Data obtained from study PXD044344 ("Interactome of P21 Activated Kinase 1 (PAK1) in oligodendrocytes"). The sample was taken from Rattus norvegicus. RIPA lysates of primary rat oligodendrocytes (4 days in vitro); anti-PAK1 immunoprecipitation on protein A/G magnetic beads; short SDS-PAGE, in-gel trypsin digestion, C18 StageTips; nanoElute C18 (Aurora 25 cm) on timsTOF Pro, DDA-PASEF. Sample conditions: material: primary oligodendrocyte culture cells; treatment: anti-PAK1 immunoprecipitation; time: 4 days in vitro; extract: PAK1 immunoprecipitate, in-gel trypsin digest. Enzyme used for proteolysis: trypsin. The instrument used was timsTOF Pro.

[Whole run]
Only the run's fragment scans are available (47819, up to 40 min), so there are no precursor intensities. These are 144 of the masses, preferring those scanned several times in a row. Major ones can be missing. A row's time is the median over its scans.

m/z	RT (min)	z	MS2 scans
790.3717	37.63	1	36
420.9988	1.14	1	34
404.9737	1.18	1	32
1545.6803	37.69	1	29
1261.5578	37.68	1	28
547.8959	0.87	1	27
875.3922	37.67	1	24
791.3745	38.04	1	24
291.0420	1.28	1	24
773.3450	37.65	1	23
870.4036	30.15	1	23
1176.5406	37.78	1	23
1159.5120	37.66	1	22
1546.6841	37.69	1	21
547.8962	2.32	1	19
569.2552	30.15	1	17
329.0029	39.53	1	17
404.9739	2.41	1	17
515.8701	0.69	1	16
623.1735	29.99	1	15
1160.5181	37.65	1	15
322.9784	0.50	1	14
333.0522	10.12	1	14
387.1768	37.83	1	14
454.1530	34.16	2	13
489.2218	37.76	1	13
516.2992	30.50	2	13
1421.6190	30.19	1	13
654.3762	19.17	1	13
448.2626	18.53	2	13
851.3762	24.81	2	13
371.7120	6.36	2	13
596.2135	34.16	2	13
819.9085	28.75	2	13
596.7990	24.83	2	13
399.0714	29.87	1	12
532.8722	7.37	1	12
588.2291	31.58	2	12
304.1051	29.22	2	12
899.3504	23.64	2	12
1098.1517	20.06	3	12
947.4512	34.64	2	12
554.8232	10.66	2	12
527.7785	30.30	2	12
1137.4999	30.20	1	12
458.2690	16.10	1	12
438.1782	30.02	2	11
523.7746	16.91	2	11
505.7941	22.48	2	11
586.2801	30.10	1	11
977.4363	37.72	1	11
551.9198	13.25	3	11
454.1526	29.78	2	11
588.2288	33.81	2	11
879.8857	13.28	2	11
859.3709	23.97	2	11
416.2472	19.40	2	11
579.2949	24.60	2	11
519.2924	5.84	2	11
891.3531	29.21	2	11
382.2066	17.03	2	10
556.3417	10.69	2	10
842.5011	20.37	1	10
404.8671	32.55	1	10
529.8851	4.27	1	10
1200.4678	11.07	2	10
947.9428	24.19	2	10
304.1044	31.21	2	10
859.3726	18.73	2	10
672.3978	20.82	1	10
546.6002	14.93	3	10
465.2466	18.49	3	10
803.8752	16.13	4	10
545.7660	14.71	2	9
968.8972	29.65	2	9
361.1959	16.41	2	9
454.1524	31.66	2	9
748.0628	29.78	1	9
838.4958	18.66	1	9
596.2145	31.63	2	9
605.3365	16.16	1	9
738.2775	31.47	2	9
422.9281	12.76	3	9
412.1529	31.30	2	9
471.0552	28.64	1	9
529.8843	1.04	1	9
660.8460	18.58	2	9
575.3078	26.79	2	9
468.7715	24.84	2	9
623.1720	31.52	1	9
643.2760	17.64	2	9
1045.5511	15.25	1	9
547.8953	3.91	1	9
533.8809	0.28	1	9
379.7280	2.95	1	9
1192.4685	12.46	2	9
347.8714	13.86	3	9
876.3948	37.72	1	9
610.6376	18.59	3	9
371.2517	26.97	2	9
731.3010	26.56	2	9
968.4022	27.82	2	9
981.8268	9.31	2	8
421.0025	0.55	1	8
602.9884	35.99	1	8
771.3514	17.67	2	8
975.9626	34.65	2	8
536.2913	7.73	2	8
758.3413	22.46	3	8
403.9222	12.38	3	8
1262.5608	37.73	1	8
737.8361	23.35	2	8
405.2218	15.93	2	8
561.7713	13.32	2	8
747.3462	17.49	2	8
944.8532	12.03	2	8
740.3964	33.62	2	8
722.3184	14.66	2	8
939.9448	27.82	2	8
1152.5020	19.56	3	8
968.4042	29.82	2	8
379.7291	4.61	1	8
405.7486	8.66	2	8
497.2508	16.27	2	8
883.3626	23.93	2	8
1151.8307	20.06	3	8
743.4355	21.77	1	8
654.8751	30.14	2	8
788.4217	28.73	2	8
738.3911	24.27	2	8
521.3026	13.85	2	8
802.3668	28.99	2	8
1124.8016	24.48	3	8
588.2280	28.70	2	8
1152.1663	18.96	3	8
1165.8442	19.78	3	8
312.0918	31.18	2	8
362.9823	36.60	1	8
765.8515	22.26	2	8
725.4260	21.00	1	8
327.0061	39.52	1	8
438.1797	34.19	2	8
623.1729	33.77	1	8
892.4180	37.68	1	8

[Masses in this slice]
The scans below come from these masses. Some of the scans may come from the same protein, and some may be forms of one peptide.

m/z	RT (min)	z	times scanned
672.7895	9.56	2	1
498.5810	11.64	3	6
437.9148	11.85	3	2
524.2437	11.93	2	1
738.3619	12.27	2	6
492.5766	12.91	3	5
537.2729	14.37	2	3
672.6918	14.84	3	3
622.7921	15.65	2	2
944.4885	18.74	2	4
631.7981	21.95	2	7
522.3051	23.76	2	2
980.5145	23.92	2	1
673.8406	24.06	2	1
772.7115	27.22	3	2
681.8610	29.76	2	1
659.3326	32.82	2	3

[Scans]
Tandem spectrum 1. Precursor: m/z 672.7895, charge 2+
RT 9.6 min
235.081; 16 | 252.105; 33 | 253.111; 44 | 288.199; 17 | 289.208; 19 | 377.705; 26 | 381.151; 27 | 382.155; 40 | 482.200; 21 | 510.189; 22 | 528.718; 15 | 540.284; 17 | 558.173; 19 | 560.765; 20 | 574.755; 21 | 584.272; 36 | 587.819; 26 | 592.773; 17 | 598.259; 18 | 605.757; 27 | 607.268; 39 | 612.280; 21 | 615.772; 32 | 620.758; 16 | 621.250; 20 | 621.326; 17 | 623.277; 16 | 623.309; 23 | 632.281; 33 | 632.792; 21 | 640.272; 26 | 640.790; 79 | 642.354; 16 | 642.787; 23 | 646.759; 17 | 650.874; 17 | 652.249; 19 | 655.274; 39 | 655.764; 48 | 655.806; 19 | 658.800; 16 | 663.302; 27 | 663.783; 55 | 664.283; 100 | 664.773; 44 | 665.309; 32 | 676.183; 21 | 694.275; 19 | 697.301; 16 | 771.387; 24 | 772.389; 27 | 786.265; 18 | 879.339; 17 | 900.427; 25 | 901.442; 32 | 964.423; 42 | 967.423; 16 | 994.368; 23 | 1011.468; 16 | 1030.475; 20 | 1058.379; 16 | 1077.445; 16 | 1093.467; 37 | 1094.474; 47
Match: NHEEEM[Oxidation]K[Formyl]DLR [highly likely]
Source protein: Keratin, type I cytoskeletal 10 (KRT10, P13645, Homo sapiens) (or a close relative), a common contaminant
Identified fragments:
235.081	b2-NH3
252.105	b2
288.199	y2
381.151	b3
510.189	b4
615.772	y9++
640.790	parent-CH4SO++
663.783	parent-H2O++
664.283	parent-NH3++
771.387	y6-CH4SO
786.265	b6
900.427	y7-CH4SO
964.423	y7
1093.467	y8
1094.474	y8 M+1

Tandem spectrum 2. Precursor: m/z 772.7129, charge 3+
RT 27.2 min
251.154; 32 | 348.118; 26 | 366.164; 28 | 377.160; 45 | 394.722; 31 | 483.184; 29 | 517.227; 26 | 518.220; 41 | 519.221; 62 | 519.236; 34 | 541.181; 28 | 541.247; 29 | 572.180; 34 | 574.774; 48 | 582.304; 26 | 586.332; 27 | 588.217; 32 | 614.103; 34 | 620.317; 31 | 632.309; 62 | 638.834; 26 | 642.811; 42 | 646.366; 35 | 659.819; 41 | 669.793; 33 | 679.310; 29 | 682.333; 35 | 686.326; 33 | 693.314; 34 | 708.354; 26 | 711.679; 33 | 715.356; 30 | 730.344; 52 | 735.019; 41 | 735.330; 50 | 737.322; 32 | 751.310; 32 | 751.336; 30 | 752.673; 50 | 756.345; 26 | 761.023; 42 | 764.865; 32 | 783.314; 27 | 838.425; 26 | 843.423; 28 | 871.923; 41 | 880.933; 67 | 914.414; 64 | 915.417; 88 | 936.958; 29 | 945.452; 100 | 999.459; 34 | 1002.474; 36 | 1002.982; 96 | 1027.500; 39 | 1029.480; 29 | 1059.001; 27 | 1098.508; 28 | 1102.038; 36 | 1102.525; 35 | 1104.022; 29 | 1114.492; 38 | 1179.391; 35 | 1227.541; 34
Match: IAQNESELISDEAQGDTALRR [highly likely]
Source protein: Unconventional myosin-VI (Myo6, A0A8I5Y7N7)
Identified fragments:
394.722	y7++
659.819	y12++
735.019	y20+++
871.923	y16-H2O++
880.933	y16++
936.958	y17-NH3++
945.452	y17++
1002.474	y18++
1102.038	y20++

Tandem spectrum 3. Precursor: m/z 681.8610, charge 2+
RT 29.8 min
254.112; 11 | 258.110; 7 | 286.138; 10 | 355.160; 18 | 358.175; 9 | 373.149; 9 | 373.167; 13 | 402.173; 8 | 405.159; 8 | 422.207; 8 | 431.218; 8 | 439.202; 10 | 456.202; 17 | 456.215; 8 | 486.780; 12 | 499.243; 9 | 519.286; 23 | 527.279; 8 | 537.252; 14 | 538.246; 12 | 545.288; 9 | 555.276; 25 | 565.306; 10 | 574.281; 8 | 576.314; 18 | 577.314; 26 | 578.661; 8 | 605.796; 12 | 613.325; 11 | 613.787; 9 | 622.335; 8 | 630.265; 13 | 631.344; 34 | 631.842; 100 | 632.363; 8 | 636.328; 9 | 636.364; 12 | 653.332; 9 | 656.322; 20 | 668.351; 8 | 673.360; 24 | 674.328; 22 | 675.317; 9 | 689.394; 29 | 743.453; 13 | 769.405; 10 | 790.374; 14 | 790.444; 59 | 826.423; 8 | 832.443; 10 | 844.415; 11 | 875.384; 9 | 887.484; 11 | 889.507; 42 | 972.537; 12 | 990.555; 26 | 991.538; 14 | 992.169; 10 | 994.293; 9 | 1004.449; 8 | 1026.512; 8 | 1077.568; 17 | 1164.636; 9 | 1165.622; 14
Match: LDGSTKSEERLK [highly likely]
Source protein: ERCC excision repair 6 like 2 (Ercc6l2, A0ABK0M9B1)
Identified fragments:
286.138	b3
355.160	b4-H2O
373.167	b4
486.780	y8-H2O++
889.507	y7
972.537	y8-H2O
990.555	y8

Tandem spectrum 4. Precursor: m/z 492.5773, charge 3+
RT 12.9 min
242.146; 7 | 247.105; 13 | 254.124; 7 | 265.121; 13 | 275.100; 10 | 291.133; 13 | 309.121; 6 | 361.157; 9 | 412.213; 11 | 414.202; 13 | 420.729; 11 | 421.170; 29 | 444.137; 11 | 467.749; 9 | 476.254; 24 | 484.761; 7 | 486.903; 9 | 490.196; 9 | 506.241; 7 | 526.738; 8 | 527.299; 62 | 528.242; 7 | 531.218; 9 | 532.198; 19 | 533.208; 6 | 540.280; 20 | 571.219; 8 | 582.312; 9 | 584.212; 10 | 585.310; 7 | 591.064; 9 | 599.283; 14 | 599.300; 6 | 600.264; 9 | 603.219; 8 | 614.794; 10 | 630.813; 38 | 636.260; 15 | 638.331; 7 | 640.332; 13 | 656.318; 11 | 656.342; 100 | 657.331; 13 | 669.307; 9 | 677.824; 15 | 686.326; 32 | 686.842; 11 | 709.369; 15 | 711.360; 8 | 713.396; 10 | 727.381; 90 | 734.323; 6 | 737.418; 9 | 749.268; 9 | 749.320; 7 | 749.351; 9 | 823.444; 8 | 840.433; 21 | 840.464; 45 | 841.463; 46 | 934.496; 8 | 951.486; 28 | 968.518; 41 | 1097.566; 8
Match: SQYEQLAE[Dehydrated]QNRK [about even]
Source protein: Keratin, type I cytoskeletal 10 (KRT10, P13645, Homo sapiens) (or a close relative), a common contaminant, if the peptide is right
Identified fragments:
242.146	int QL
420.729	y7++
421.170	int QYE
476.254	y8-NH3++
484.761	y8++
486.903	parent-NH3+++
490.196	b4-H2O
527.299	y4-H2O
540.280	y9-H2O++
630.813	y10++
636.260	b5
638.331	y5-H2O
656.342	y5
686.326	y11-NH3++
709.369	y6-H2O
727.381	y6
749.351	b6
823.444	y7-NH3
840.464	y7
841.463	y7 M+1
951.486	y8-NH3
968.518	y8
1097.566	y9

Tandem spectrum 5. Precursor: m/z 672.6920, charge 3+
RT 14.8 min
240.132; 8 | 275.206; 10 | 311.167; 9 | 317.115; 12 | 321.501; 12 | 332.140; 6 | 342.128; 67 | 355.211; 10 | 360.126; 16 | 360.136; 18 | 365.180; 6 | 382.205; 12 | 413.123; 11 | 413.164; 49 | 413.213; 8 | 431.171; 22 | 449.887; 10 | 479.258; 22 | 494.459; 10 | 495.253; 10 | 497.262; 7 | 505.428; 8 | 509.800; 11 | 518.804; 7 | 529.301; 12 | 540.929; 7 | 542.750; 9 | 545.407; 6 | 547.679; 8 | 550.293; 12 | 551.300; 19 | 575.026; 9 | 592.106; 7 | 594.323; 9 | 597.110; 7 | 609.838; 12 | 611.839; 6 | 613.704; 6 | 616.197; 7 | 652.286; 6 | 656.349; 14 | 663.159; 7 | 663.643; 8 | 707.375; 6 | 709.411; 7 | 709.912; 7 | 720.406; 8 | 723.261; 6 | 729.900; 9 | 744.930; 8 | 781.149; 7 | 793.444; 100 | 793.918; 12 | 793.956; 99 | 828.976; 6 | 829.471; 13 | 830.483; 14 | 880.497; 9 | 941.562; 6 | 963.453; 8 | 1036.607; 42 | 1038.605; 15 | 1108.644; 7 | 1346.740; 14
Match: [Acetyl]-SETAPAAPAAAPPAEKAPAKK [highly likely]
Source protein: a variant or close relative of Histone H1.4 (H1-4, P15865)
Identified fragments:
240.132	int APA
275.206	y2
311.167	int APAA
332.140	a3
342.128	b3-H2O
360.136	b3
413.164	b4-H2O
431.171	b4
479.258	int PAAPAA
509.800	y10-H2O++
518.804	y10++
594.323	int PPAEKA
652.286	b7-H2O
709.411	y15++
709.912	y15++ M+1
744.930	y16++
793.444	y17++
828.976	y18++
1036.607	y10

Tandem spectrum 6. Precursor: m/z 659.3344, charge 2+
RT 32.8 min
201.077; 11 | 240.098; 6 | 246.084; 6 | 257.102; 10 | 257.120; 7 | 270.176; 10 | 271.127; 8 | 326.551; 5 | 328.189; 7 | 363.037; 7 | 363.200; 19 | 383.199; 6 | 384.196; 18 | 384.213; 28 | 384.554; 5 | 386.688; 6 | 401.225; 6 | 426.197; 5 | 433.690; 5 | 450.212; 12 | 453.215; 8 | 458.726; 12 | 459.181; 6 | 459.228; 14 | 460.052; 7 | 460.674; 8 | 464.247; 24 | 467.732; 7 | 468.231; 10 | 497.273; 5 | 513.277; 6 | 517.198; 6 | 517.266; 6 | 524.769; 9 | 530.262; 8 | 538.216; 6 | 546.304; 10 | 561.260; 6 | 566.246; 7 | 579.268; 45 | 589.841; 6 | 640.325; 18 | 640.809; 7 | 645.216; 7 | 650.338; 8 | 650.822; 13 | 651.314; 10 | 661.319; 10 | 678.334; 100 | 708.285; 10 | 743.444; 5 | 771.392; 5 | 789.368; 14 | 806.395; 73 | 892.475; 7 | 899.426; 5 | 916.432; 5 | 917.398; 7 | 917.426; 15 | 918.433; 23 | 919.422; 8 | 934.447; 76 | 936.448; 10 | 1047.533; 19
Match: no peptide assigned

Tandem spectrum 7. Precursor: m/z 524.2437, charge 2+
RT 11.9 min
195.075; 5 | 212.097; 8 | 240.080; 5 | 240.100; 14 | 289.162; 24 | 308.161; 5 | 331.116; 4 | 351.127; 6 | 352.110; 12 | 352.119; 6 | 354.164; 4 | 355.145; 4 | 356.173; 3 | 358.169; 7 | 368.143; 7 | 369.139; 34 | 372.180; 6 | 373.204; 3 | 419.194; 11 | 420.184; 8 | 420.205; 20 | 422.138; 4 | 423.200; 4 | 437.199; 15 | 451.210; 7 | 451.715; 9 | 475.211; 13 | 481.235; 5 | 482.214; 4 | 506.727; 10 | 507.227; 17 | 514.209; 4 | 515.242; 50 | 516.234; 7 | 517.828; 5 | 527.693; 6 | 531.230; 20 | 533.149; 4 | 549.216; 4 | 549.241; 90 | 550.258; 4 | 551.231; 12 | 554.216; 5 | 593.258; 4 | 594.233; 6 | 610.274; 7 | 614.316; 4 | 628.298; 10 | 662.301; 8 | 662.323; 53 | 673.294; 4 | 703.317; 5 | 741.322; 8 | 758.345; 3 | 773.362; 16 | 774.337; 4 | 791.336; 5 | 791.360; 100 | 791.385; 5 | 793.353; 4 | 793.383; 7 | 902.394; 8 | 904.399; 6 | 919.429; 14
Match: QQEIEMNR [almost certain]
Source protein: Unconventional myosin-VI (Myo6, A0A8I5Y7N7)
Identified fragments:
240.100	b2-NH3
289.162	y2
358.169	a3
369.139	b3-NH3
420.205	y3
451.210	y7-H2O++
481.235	b4-H2O
515.242	parent-H2O++
531.230	y4-H2O
549.241	y4
610.274	b5-H2O
628.298	b5
662.323	y5
741.322	b6-H2O
773.362	y6-H2O
774.337	y6-NH3
791.360	y6
902.394	y7-NH3
919.429	y7

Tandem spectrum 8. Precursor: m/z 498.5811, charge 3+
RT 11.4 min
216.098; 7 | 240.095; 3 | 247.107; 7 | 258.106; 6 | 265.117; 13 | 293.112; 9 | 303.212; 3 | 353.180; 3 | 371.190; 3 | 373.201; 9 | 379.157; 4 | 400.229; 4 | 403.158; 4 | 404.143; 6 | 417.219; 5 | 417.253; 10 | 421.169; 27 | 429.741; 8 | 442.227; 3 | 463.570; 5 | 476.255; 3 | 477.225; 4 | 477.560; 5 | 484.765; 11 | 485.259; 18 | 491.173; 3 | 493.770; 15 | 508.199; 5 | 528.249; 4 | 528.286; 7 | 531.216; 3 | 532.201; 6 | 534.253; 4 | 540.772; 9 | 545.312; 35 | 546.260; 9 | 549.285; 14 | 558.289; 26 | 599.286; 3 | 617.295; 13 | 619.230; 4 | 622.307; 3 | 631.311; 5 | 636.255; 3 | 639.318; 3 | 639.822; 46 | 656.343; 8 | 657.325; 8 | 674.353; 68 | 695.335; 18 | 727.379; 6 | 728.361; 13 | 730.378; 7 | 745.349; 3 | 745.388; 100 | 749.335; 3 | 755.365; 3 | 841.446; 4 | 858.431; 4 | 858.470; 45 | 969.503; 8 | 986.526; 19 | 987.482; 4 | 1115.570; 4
Match: SQYEQLAEQNRK [almost certain]
Source protein: Keratin, type I cytoskeletal 10 (KRT10, P13645, Homo sapiens) (or a close relative), a common contaminant
Identified fragments:
216.098	b2
240.095	int EQ-H2O
258.106	int EQ
265.117	int YE-CO
293.112	int YE
303.212	y2
353.180	int EQL-H2O
371.190	int EQL
373.201	y6++
379.157	b3
400.229	y3-NH3
403.158	int QYE-H2O
417.253	y3
421.169	int QYE
429.741	y7++
442.227	int EQLA
484.765	y8-H2O++
485.259	y8-NH3++
491.173	b4-NH3
493.770	y8++
508.199	b4
528.249	int EQNR
528.286	y4-NH3
534.253	int YEQL
545.312	y4
549.285	y9-H2O++
558.289	y9++
619.230	b5-NH3
631.311	y10-NH3++
636.255	b5
639.822	y10++
656.343	y5-H2O
657.325	y5-NH3
674.353	y5
695.335	y11-NH3++
727.379	y6-H2O
728.361	y6-NH3
745.388	y6
749.335	b6
841.446	y7-NH3
858.470	y7
969.503	y8-NH3
986.526	y8
1115.570	y9

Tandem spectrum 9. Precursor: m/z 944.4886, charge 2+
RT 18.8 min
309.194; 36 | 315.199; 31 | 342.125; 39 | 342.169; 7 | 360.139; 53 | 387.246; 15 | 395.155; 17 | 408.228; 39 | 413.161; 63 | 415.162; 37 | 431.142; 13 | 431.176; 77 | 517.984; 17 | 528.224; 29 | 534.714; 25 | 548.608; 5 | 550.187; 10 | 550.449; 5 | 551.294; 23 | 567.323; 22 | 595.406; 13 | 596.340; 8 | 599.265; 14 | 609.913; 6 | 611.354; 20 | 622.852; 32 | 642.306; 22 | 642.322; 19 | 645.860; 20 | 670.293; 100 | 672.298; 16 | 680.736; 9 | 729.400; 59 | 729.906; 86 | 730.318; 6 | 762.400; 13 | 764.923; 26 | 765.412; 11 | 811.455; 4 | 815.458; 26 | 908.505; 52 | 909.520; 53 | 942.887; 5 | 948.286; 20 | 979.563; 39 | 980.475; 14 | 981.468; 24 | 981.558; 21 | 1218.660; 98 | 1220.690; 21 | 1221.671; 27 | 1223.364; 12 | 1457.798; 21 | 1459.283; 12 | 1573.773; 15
Compared with scan 5, this peptide measures about 128.09 Da lighter. Recurring here: that scan's b3 and b4. Moved by the same mass, divided by the ion's charge: scan 5's y10 to 908.505 (y9 here), y17++ to 729.400 (y16++ here), y18++ to 764.923 (y17++ here).
Match: [Acetyl]-SETAPAAPAAAPPAEKAPAK [almost certain]
Source protein: a variant or close relative of Histone H1.4 (H1-4, P15865)
Identified fragments:
315.199	y3
342.125	b3-H2O
360.139	b3
413.161	b4-H2O
431.176	b4
528.224	b5
599.265	b6
642.306	a7
670.293	b7
729.400	y16++
729.906	y16++ M+1
764.923	y17++
811.455	y8
815.458	y18++
908.505	y9
979.563	y10
980.475	b11
1218.660	y13
1457.798	y16
1573.773	b17

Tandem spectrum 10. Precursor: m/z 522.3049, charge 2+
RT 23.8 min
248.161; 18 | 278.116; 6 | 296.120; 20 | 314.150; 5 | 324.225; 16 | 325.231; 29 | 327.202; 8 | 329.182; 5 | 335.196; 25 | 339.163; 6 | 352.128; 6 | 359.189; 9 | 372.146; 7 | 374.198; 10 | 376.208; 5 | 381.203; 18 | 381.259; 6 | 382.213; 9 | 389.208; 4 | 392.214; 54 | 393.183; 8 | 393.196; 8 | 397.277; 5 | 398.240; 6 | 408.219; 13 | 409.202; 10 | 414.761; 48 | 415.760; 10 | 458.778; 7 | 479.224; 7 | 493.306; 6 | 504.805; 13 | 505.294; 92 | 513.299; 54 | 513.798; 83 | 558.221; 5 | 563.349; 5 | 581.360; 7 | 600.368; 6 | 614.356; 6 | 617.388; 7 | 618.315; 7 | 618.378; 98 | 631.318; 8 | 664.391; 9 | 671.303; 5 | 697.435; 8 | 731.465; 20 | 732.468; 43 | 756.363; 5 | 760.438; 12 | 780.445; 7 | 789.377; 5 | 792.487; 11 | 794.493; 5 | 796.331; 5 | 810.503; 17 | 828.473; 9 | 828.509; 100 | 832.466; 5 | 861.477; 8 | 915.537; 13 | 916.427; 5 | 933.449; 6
Match: QSPLLIGSTK [almost certain]
Source protein: Fatty acid synthase (Fasn, P12785)
Identified fragments:
248.161	y2
296.120	b3-NH3
324.225	int PLL
335.196	y3
359.189	int IGST
374.198	y4-H2O
392.214	y4
397.277	int LLIG
408.219	b4-H2O
409.202	b4-NH3
414.761	y8++
505.294	y5
513.299	parent-H2O++
513.798	parent-NH3++
581.360	int PLLIGS
600.368	y6-H2O
618.378	y6
731.465	y7
810.503	y8-H2O
828.509	y8
915.537	y9

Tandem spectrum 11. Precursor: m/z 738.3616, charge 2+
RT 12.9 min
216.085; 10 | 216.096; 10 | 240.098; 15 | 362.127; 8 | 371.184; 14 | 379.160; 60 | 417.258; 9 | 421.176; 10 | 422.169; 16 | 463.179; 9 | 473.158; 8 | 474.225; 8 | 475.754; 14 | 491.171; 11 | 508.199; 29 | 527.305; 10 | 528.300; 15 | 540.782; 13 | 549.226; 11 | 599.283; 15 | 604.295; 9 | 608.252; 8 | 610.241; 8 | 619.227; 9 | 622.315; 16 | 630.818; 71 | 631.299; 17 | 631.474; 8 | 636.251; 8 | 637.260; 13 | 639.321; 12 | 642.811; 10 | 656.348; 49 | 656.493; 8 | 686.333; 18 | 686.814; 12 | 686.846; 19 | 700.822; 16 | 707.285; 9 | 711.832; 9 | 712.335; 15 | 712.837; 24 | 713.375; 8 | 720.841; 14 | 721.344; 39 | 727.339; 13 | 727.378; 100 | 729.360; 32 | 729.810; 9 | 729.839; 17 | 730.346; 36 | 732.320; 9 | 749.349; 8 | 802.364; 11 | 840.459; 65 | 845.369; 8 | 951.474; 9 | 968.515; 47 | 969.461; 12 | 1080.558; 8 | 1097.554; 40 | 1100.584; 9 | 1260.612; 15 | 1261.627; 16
Relative to scan 8, the neutral mass is about 18.01 Da lighter. The peaks in common include scan 8's b2, b3, b4, b5, b6 and y3. Moved by the same mass: scan 8's y5 to 656.348, y6 to 727.378, y7 to 840.459, y8 to 968.515, y9 to 1097.554.
Match: SQYEQLAE[Dehydrated]QNRK [more likely than not]
Source protein: Keratin, type I cytoskeletal 10 (KRT10, P13645, Homo sapiens) (or a close relative), a common contaminant, if the peptide is right
Identified fragments:
216.096	b2
240.098	int E[Dehydrated]Q
362.127	b3-NH3
379.160	b3
417.258	y3
475.754	y8-H2O++
491.171	b4-NH3
508.199	b4
540.782	y9-NH3++
549.226	int QYEQ
619.227	b5-NH3
622.315	y10-NH3++
630.818	y10++
636.251	b5
639.321	y5-NH3
656.348	y5
686.333	y11-NH3++
721.344	a6
727.378	y6
729.360	parent-H2O++
729.839	parent-NH3++
732.320	b6-NH3
749.349	b6
802.364	b7-H2O
840.459	y7
951.474	y8-NH3
968.515	y8
1080.558	y9-NH3
1097.554	y9
1260.612	y10

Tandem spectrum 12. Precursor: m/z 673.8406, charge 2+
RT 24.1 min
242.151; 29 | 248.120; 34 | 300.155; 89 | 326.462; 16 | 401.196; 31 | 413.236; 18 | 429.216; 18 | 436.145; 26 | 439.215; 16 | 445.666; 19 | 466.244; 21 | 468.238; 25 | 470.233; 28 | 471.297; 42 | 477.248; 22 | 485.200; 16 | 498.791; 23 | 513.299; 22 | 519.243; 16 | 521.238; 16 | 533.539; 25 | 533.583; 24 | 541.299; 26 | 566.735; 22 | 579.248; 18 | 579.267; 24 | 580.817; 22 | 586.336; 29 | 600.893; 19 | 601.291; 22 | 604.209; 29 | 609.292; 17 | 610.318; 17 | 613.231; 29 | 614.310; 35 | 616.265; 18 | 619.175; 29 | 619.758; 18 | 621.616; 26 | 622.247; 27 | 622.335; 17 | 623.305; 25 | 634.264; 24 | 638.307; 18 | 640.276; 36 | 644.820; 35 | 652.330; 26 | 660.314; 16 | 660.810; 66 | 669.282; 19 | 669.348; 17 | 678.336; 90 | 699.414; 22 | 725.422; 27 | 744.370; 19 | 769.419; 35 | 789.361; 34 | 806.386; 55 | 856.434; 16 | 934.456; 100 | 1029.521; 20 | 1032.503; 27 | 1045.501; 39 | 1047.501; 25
Match: [Carbamidomethyl]-ELLQQM[Oxidation]ERAR [more likely than not]; alternatively E[Carbamidomethyl]LLQQM[Oxidation]ERAR [less likely]
Source protein: Myosin VIIA (Myo7a, A0A8I5ZWB0)
Identified fragments, assuming the first:
300.155	b2
413.236	b3
513.299	y4-H2O
541.299	b4
580.817	y9++
652.330	b5-NH3
660.314	y5-H2O
669.348	b5
678.336	y5
789.361	y6-NH3
806.386	y6
934.456	y7
1029.521	y8-H2O

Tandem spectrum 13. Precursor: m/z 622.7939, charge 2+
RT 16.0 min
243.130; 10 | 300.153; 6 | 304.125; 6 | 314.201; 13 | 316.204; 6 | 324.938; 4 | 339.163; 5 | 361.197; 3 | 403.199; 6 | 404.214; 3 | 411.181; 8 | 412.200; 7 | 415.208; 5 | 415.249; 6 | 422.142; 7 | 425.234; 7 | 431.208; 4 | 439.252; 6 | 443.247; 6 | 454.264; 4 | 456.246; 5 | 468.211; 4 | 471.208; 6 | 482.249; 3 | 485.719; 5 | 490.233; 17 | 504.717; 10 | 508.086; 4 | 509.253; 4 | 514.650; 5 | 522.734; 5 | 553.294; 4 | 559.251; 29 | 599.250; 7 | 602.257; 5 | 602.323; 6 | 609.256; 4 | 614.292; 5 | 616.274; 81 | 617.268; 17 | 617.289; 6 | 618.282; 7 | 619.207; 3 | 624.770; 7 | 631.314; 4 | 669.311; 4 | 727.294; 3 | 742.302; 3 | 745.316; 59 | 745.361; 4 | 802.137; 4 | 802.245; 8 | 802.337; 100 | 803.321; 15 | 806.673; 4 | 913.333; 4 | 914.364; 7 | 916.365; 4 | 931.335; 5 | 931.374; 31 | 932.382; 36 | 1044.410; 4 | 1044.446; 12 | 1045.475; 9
Match: SLLEGEGS[Dehydrated]SGGGGR [highly likely]
Source protein: Keratin, type I cytoskeletal 10 (KRT10, P13645, Homo sapiens) (or a close relative), a common contaminant
Identified fragments:
243.130	int LE
300.153	int LEG
314.201	b3
403.199	y5
415.249	a4
425.234	b4-H2O
443.247	b4
490.233	y6
522.734	y12++
559.251	y7
599.250	y8-NH3
616.274	y8
745.316	y9
802.337	y10
931.374	y11
932.382	y11 M+1

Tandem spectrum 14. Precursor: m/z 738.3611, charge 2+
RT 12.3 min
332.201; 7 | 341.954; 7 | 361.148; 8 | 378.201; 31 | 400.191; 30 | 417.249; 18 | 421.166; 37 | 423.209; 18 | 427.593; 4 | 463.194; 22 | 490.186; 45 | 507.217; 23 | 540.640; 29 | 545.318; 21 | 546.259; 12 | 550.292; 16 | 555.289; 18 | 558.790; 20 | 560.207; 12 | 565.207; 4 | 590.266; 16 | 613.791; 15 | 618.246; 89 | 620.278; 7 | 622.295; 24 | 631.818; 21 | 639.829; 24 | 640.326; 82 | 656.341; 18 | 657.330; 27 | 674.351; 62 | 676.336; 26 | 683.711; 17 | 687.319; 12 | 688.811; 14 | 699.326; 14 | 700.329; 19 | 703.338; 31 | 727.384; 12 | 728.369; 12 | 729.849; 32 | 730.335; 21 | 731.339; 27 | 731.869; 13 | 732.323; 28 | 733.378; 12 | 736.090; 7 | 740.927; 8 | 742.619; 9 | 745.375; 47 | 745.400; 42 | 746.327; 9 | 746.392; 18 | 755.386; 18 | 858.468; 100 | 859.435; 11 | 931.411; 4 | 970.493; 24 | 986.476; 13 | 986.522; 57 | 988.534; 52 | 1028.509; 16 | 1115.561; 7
Relative to scan 8, the neutral mass is about 18.01 Da lighter. Shared peaks include that scan's y3, y4, y5, y6, y7, y8, y9 and y10++. Shifted by that mass: that scan's b3 to 361.148, b4 to 490.186, b5 to 618.246.
Match: S[Dehydrated]QYEQLAEQNRK [highly likely]
Source protein: Keratin, type I cytoskeletal 10 (KRT10, P13645, Homo sapiens) (or a close relative), a common contaminant
Identified fragments:
361.148	b3
417.249	y3
421.166	int QYE
490.186	b4
545.318	y4
618.246	b5
639.829	y10++
656.341	y5-H2O
657.330	y5-NH3
674.351	y5
703.338	a6
727.384	y6-H2O
728.369	y6-NH3
729.849	parent-NH3++
731.339	b6
745.400	y6
858.468	y7
931.411	b8
986.522	y8
1115.561	y9

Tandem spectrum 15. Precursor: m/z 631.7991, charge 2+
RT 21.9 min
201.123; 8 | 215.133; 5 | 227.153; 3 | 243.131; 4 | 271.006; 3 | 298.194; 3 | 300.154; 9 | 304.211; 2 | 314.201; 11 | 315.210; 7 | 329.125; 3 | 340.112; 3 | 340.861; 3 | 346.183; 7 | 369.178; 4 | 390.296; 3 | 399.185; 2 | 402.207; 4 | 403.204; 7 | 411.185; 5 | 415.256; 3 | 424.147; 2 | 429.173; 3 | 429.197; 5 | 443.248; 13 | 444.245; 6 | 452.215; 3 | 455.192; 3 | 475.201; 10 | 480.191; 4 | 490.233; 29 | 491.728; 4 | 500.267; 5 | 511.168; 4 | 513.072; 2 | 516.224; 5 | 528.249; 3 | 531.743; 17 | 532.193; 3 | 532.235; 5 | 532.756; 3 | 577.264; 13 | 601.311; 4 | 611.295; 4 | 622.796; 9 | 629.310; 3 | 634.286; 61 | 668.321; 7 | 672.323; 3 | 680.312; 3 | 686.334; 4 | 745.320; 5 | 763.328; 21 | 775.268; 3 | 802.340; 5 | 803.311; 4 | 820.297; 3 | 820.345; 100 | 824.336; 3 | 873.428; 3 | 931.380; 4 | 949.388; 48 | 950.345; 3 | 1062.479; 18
Against scan 13, the neutral mass is about 18.01 Da heavier. Recurring here: scan 13's b3, b4, y5 and y6. Moved by the same mass: that scan's y7 to 577.264, y8 to 634.286, y9 to 763.328, y10 to 820.345, y11 to 949.388.
Match: SLLEGEGSSGGGGR [almost certain]
Source protein: Keratin, type I cytoskeletal 10 (KRT10, P13645, Homo sapiens) (or a close relative), a common contaminant
Identified fragments:
201.123	b2
243.131	int LE
300.154	int LEG
314.201	b3
346.183	y4
403.204	y5
429.197	int LEGE
443.248	b4
475.201	y11++
490.233	y6
500.267	b5
531.743	y12++
577.264	y7
611.295	b6-H2O
622.796	parent-H2O++
629.310	b6
634.286	y8
668.321	b7-H2O
686.334	b7
745.320	y9-H2O
763.328	y9
802.340	y10-H2O
803.311	y10-NH3
820.345	y10
931.380	y11-H2O
949.388	y11
1062.479	y12

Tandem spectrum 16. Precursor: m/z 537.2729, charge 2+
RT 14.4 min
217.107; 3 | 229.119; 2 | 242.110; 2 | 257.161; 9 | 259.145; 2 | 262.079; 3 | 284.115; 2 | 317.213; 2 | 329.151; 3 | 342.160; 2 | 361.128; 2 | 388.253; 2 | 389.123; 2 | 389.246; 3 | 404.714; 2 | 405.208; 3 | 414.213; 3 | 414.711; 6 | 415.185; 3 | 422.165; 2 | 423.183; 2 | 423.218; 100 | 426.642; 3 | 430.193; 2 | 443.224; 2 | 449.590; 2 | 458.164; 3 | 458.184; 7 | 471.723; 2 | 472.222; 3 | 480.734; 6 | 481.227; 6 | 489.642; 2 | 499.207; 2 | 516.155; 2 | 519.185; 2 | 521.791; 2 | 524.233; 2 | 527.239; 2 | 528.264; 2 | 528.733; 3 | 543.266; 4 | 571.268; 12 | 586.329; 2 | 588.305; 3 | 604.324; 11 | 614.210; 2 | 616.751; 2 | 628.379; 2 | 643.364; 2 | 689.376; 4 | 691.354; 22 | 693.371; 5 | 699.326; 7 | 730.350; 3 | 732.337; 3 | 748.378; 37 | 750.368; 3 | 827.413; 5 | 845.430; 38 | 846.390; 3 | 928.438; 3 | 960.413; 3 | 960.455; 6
Match: LDPGSSELQK [almost certain]
Source protein: Fatty acid synthase (Fasn, P12785)
Identified fragments:
229.119	b2
242.110	int PGS
257.161	y2-H2O
388.253	y3
414.213	y8-H2O++
414.711	y8-NH3++
423.218	y8++
458.184	int PGSSE
471.723	y9-H2O++
472.222	y9-NH3++
480.734	y9++
528.264	parent-H2O++
571.268	int PGSSEL
604.324	y5
691.354	y6
748.378	y7
827.413	y8-H2O
845.430	y8
960.455	y9

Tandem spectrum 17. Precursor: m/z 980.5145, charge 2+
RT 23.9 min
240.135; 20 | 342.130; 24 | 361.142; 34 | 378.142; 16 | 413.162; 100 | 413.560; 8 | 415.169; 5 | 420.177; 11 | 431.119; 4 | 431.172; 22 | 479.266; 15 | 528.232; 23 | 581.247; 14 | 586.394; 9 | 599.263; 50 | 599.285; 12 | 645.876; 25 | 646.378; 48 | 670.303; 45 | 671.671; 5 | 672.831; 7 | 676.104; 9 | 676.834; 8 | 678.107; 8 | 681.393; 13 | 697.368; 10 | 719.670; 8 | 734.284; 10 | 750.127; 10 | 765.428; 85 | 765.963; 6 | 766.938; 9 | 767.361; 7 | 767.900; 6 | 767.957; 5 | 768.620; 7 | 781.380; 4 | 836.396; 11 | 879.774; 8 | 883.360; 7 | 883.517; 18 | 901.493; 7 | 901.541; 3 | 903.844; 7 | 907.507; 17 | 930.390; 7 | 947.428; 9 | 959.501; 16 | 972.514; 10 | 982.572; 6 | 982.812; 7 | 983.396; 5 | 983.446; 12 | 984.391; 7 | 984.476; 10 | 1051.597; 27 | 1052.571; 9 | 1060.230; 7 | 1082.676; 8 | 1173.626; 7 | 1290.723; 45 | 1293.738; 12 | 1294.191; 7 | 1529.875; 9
Match: [Acetyl]-SETAPAAPAAPAPAEKTPIK [highly likely]
Source protein: Histone H1.4 (H1-4, P15865)
Identified fragments:
240.135	int APA
342.130	b3-H2O
413.162	b4-H2O
431.172	b4
528.232	b5
581.247	b6-H2O
586.394	y5
599.263	b6
645.876	y13++
670.303	b7
681.393	y14++
765.428	y16++
767.361	b8
883.517	y8
1051.597	y10
1290.723	y13
1529.875	y16

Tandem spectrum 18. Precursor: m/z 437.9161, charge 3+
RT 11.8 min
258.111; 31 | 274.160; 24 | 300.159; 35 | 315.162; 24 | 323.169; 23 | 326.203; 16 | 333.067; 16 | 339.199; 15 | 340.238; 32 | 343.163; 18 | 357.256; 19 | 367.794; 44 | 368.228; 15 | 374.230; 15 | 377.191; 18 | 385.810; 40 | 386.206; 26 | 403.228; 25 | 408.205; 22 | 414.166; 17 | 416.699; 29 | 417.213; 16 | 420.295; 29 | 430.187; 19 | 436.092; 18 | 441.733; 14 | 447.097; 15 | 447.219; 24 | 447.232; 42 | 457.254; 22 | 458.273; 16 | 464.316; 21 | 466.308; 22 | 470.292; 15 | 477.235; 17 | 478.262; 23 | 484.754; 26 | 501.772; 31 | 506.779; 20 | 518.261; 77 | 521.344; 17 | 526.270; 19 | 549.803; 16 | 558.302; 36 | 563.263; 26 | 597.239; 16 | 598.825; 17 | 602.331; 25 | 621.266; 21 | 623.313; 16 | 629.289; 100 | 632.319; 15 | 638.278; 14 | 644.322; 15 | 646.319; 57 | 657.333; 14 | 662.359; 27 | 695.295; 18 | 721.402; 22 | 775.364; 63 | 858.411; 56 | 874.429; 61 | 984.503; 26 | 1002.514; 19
Match: VPLKVEQANSAR [almost certain]
Source protein: Unconventional myosin-VI (Myo6, A0A8I5Y7N7)
Identified fragments:
420.295	b4-H2O
447.232	y4
470.292	int LKVE
501.772	y9++
518.261	y5
549.803	y10-NH3++
558.302	y10++
629.289	y6-NH3
646.319	y6
775.364	y7
874.429	y8
984.503	y9-H2O
1002.514	y9

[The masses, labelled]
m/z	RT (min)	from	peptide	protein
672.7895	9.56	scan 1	NHEEEM[Oxidation]K[Formyl]DLR	KRT10 of Homo sapiens (or a close relative), a contaminant
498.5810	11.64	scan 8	SQYEQLAEQNRK	KRT10 of Homo sapiens (or a close relative), a contaminant
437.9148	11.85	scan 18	VPLKVEQANSAR	Myo6
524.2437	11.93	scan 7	QQEIEMNR	Myo6
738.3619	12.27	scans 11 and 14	S[Dehydrated]QYEQLAEQNRK	KRT10 of Homo sapiens (or a close relative), a contaminant
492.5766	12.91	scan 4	SQYEQLAE[Dehydrated]QNRK (only a guess)	KRT10 of Homo sapiens (or a close relative), a contaminant, if the peptide is right
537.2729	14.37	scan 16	LDPGSSELQK	Fasn
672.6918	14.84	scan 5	[Acetyl]-SETAPAAPAAAPPAEKAPAKK	a variant or close relative of H1-4
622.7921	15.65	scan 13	SLLEGEGS[Dehydrated]SGGGGR	KRT10 of Homo sapiens (or a close relative), a contaminant
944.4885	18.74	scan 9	[Acetyl]-SETAPAAPAAAPPAEKAPAK	a variant or close relative of H1-4
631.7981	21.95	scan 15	SLLEGEGSSGGGGR	KRT10 of Homo sapiens (or a close relative), a contaminant
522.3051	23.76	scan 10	QSPLLIGSTK	Fasn
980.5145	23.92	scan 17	[Acetyl]-SETAPAAPAAPAPAEKTPIK	H1-4
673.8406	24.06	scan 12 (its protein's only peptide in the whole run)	[Carbamidomethyl]-ELLQQM[Oxidation]ERAR (site uncertain)	Myo7a (rests on one peptide)
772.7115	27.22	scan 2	IAQNESELISDEAQGDTALRR	Myo6
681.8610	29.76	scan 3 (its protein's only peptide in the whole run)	LDGSTKSEERLK	Ercc6l2 (rests on one peptide)
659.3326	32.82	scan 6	not assigned	-

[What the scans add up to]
- Scans 1, 8, 13, 14 and 15: 3 peptides of Keratin, type I cytoskeletal 10 (KRT10, P13645, Homo sapiens), a common contaminant. These scans cover residues 286-295, 323-334 and 451-464 of its 584 residues. Scans 4 and 11 may belong here too.
- Scans 2, 7 and 18: 3 peptides of Unconventional myosin-VI (Myo6, A0A8I5Y7N7). These scans cover residues 409-420, 1016-1036 and 1148-1155 of its 1274 residues.
- Scans 5, 9 and 17: 3 peptides of Histone H1.4 (H1-4, P15865) or of its close relatives.
- Scans 10 and 16: 2 peptides of Fatty acid synthase (Fasn, P12785). These scans cover residues 317-326 and 1479-1488 of its 2505 residues.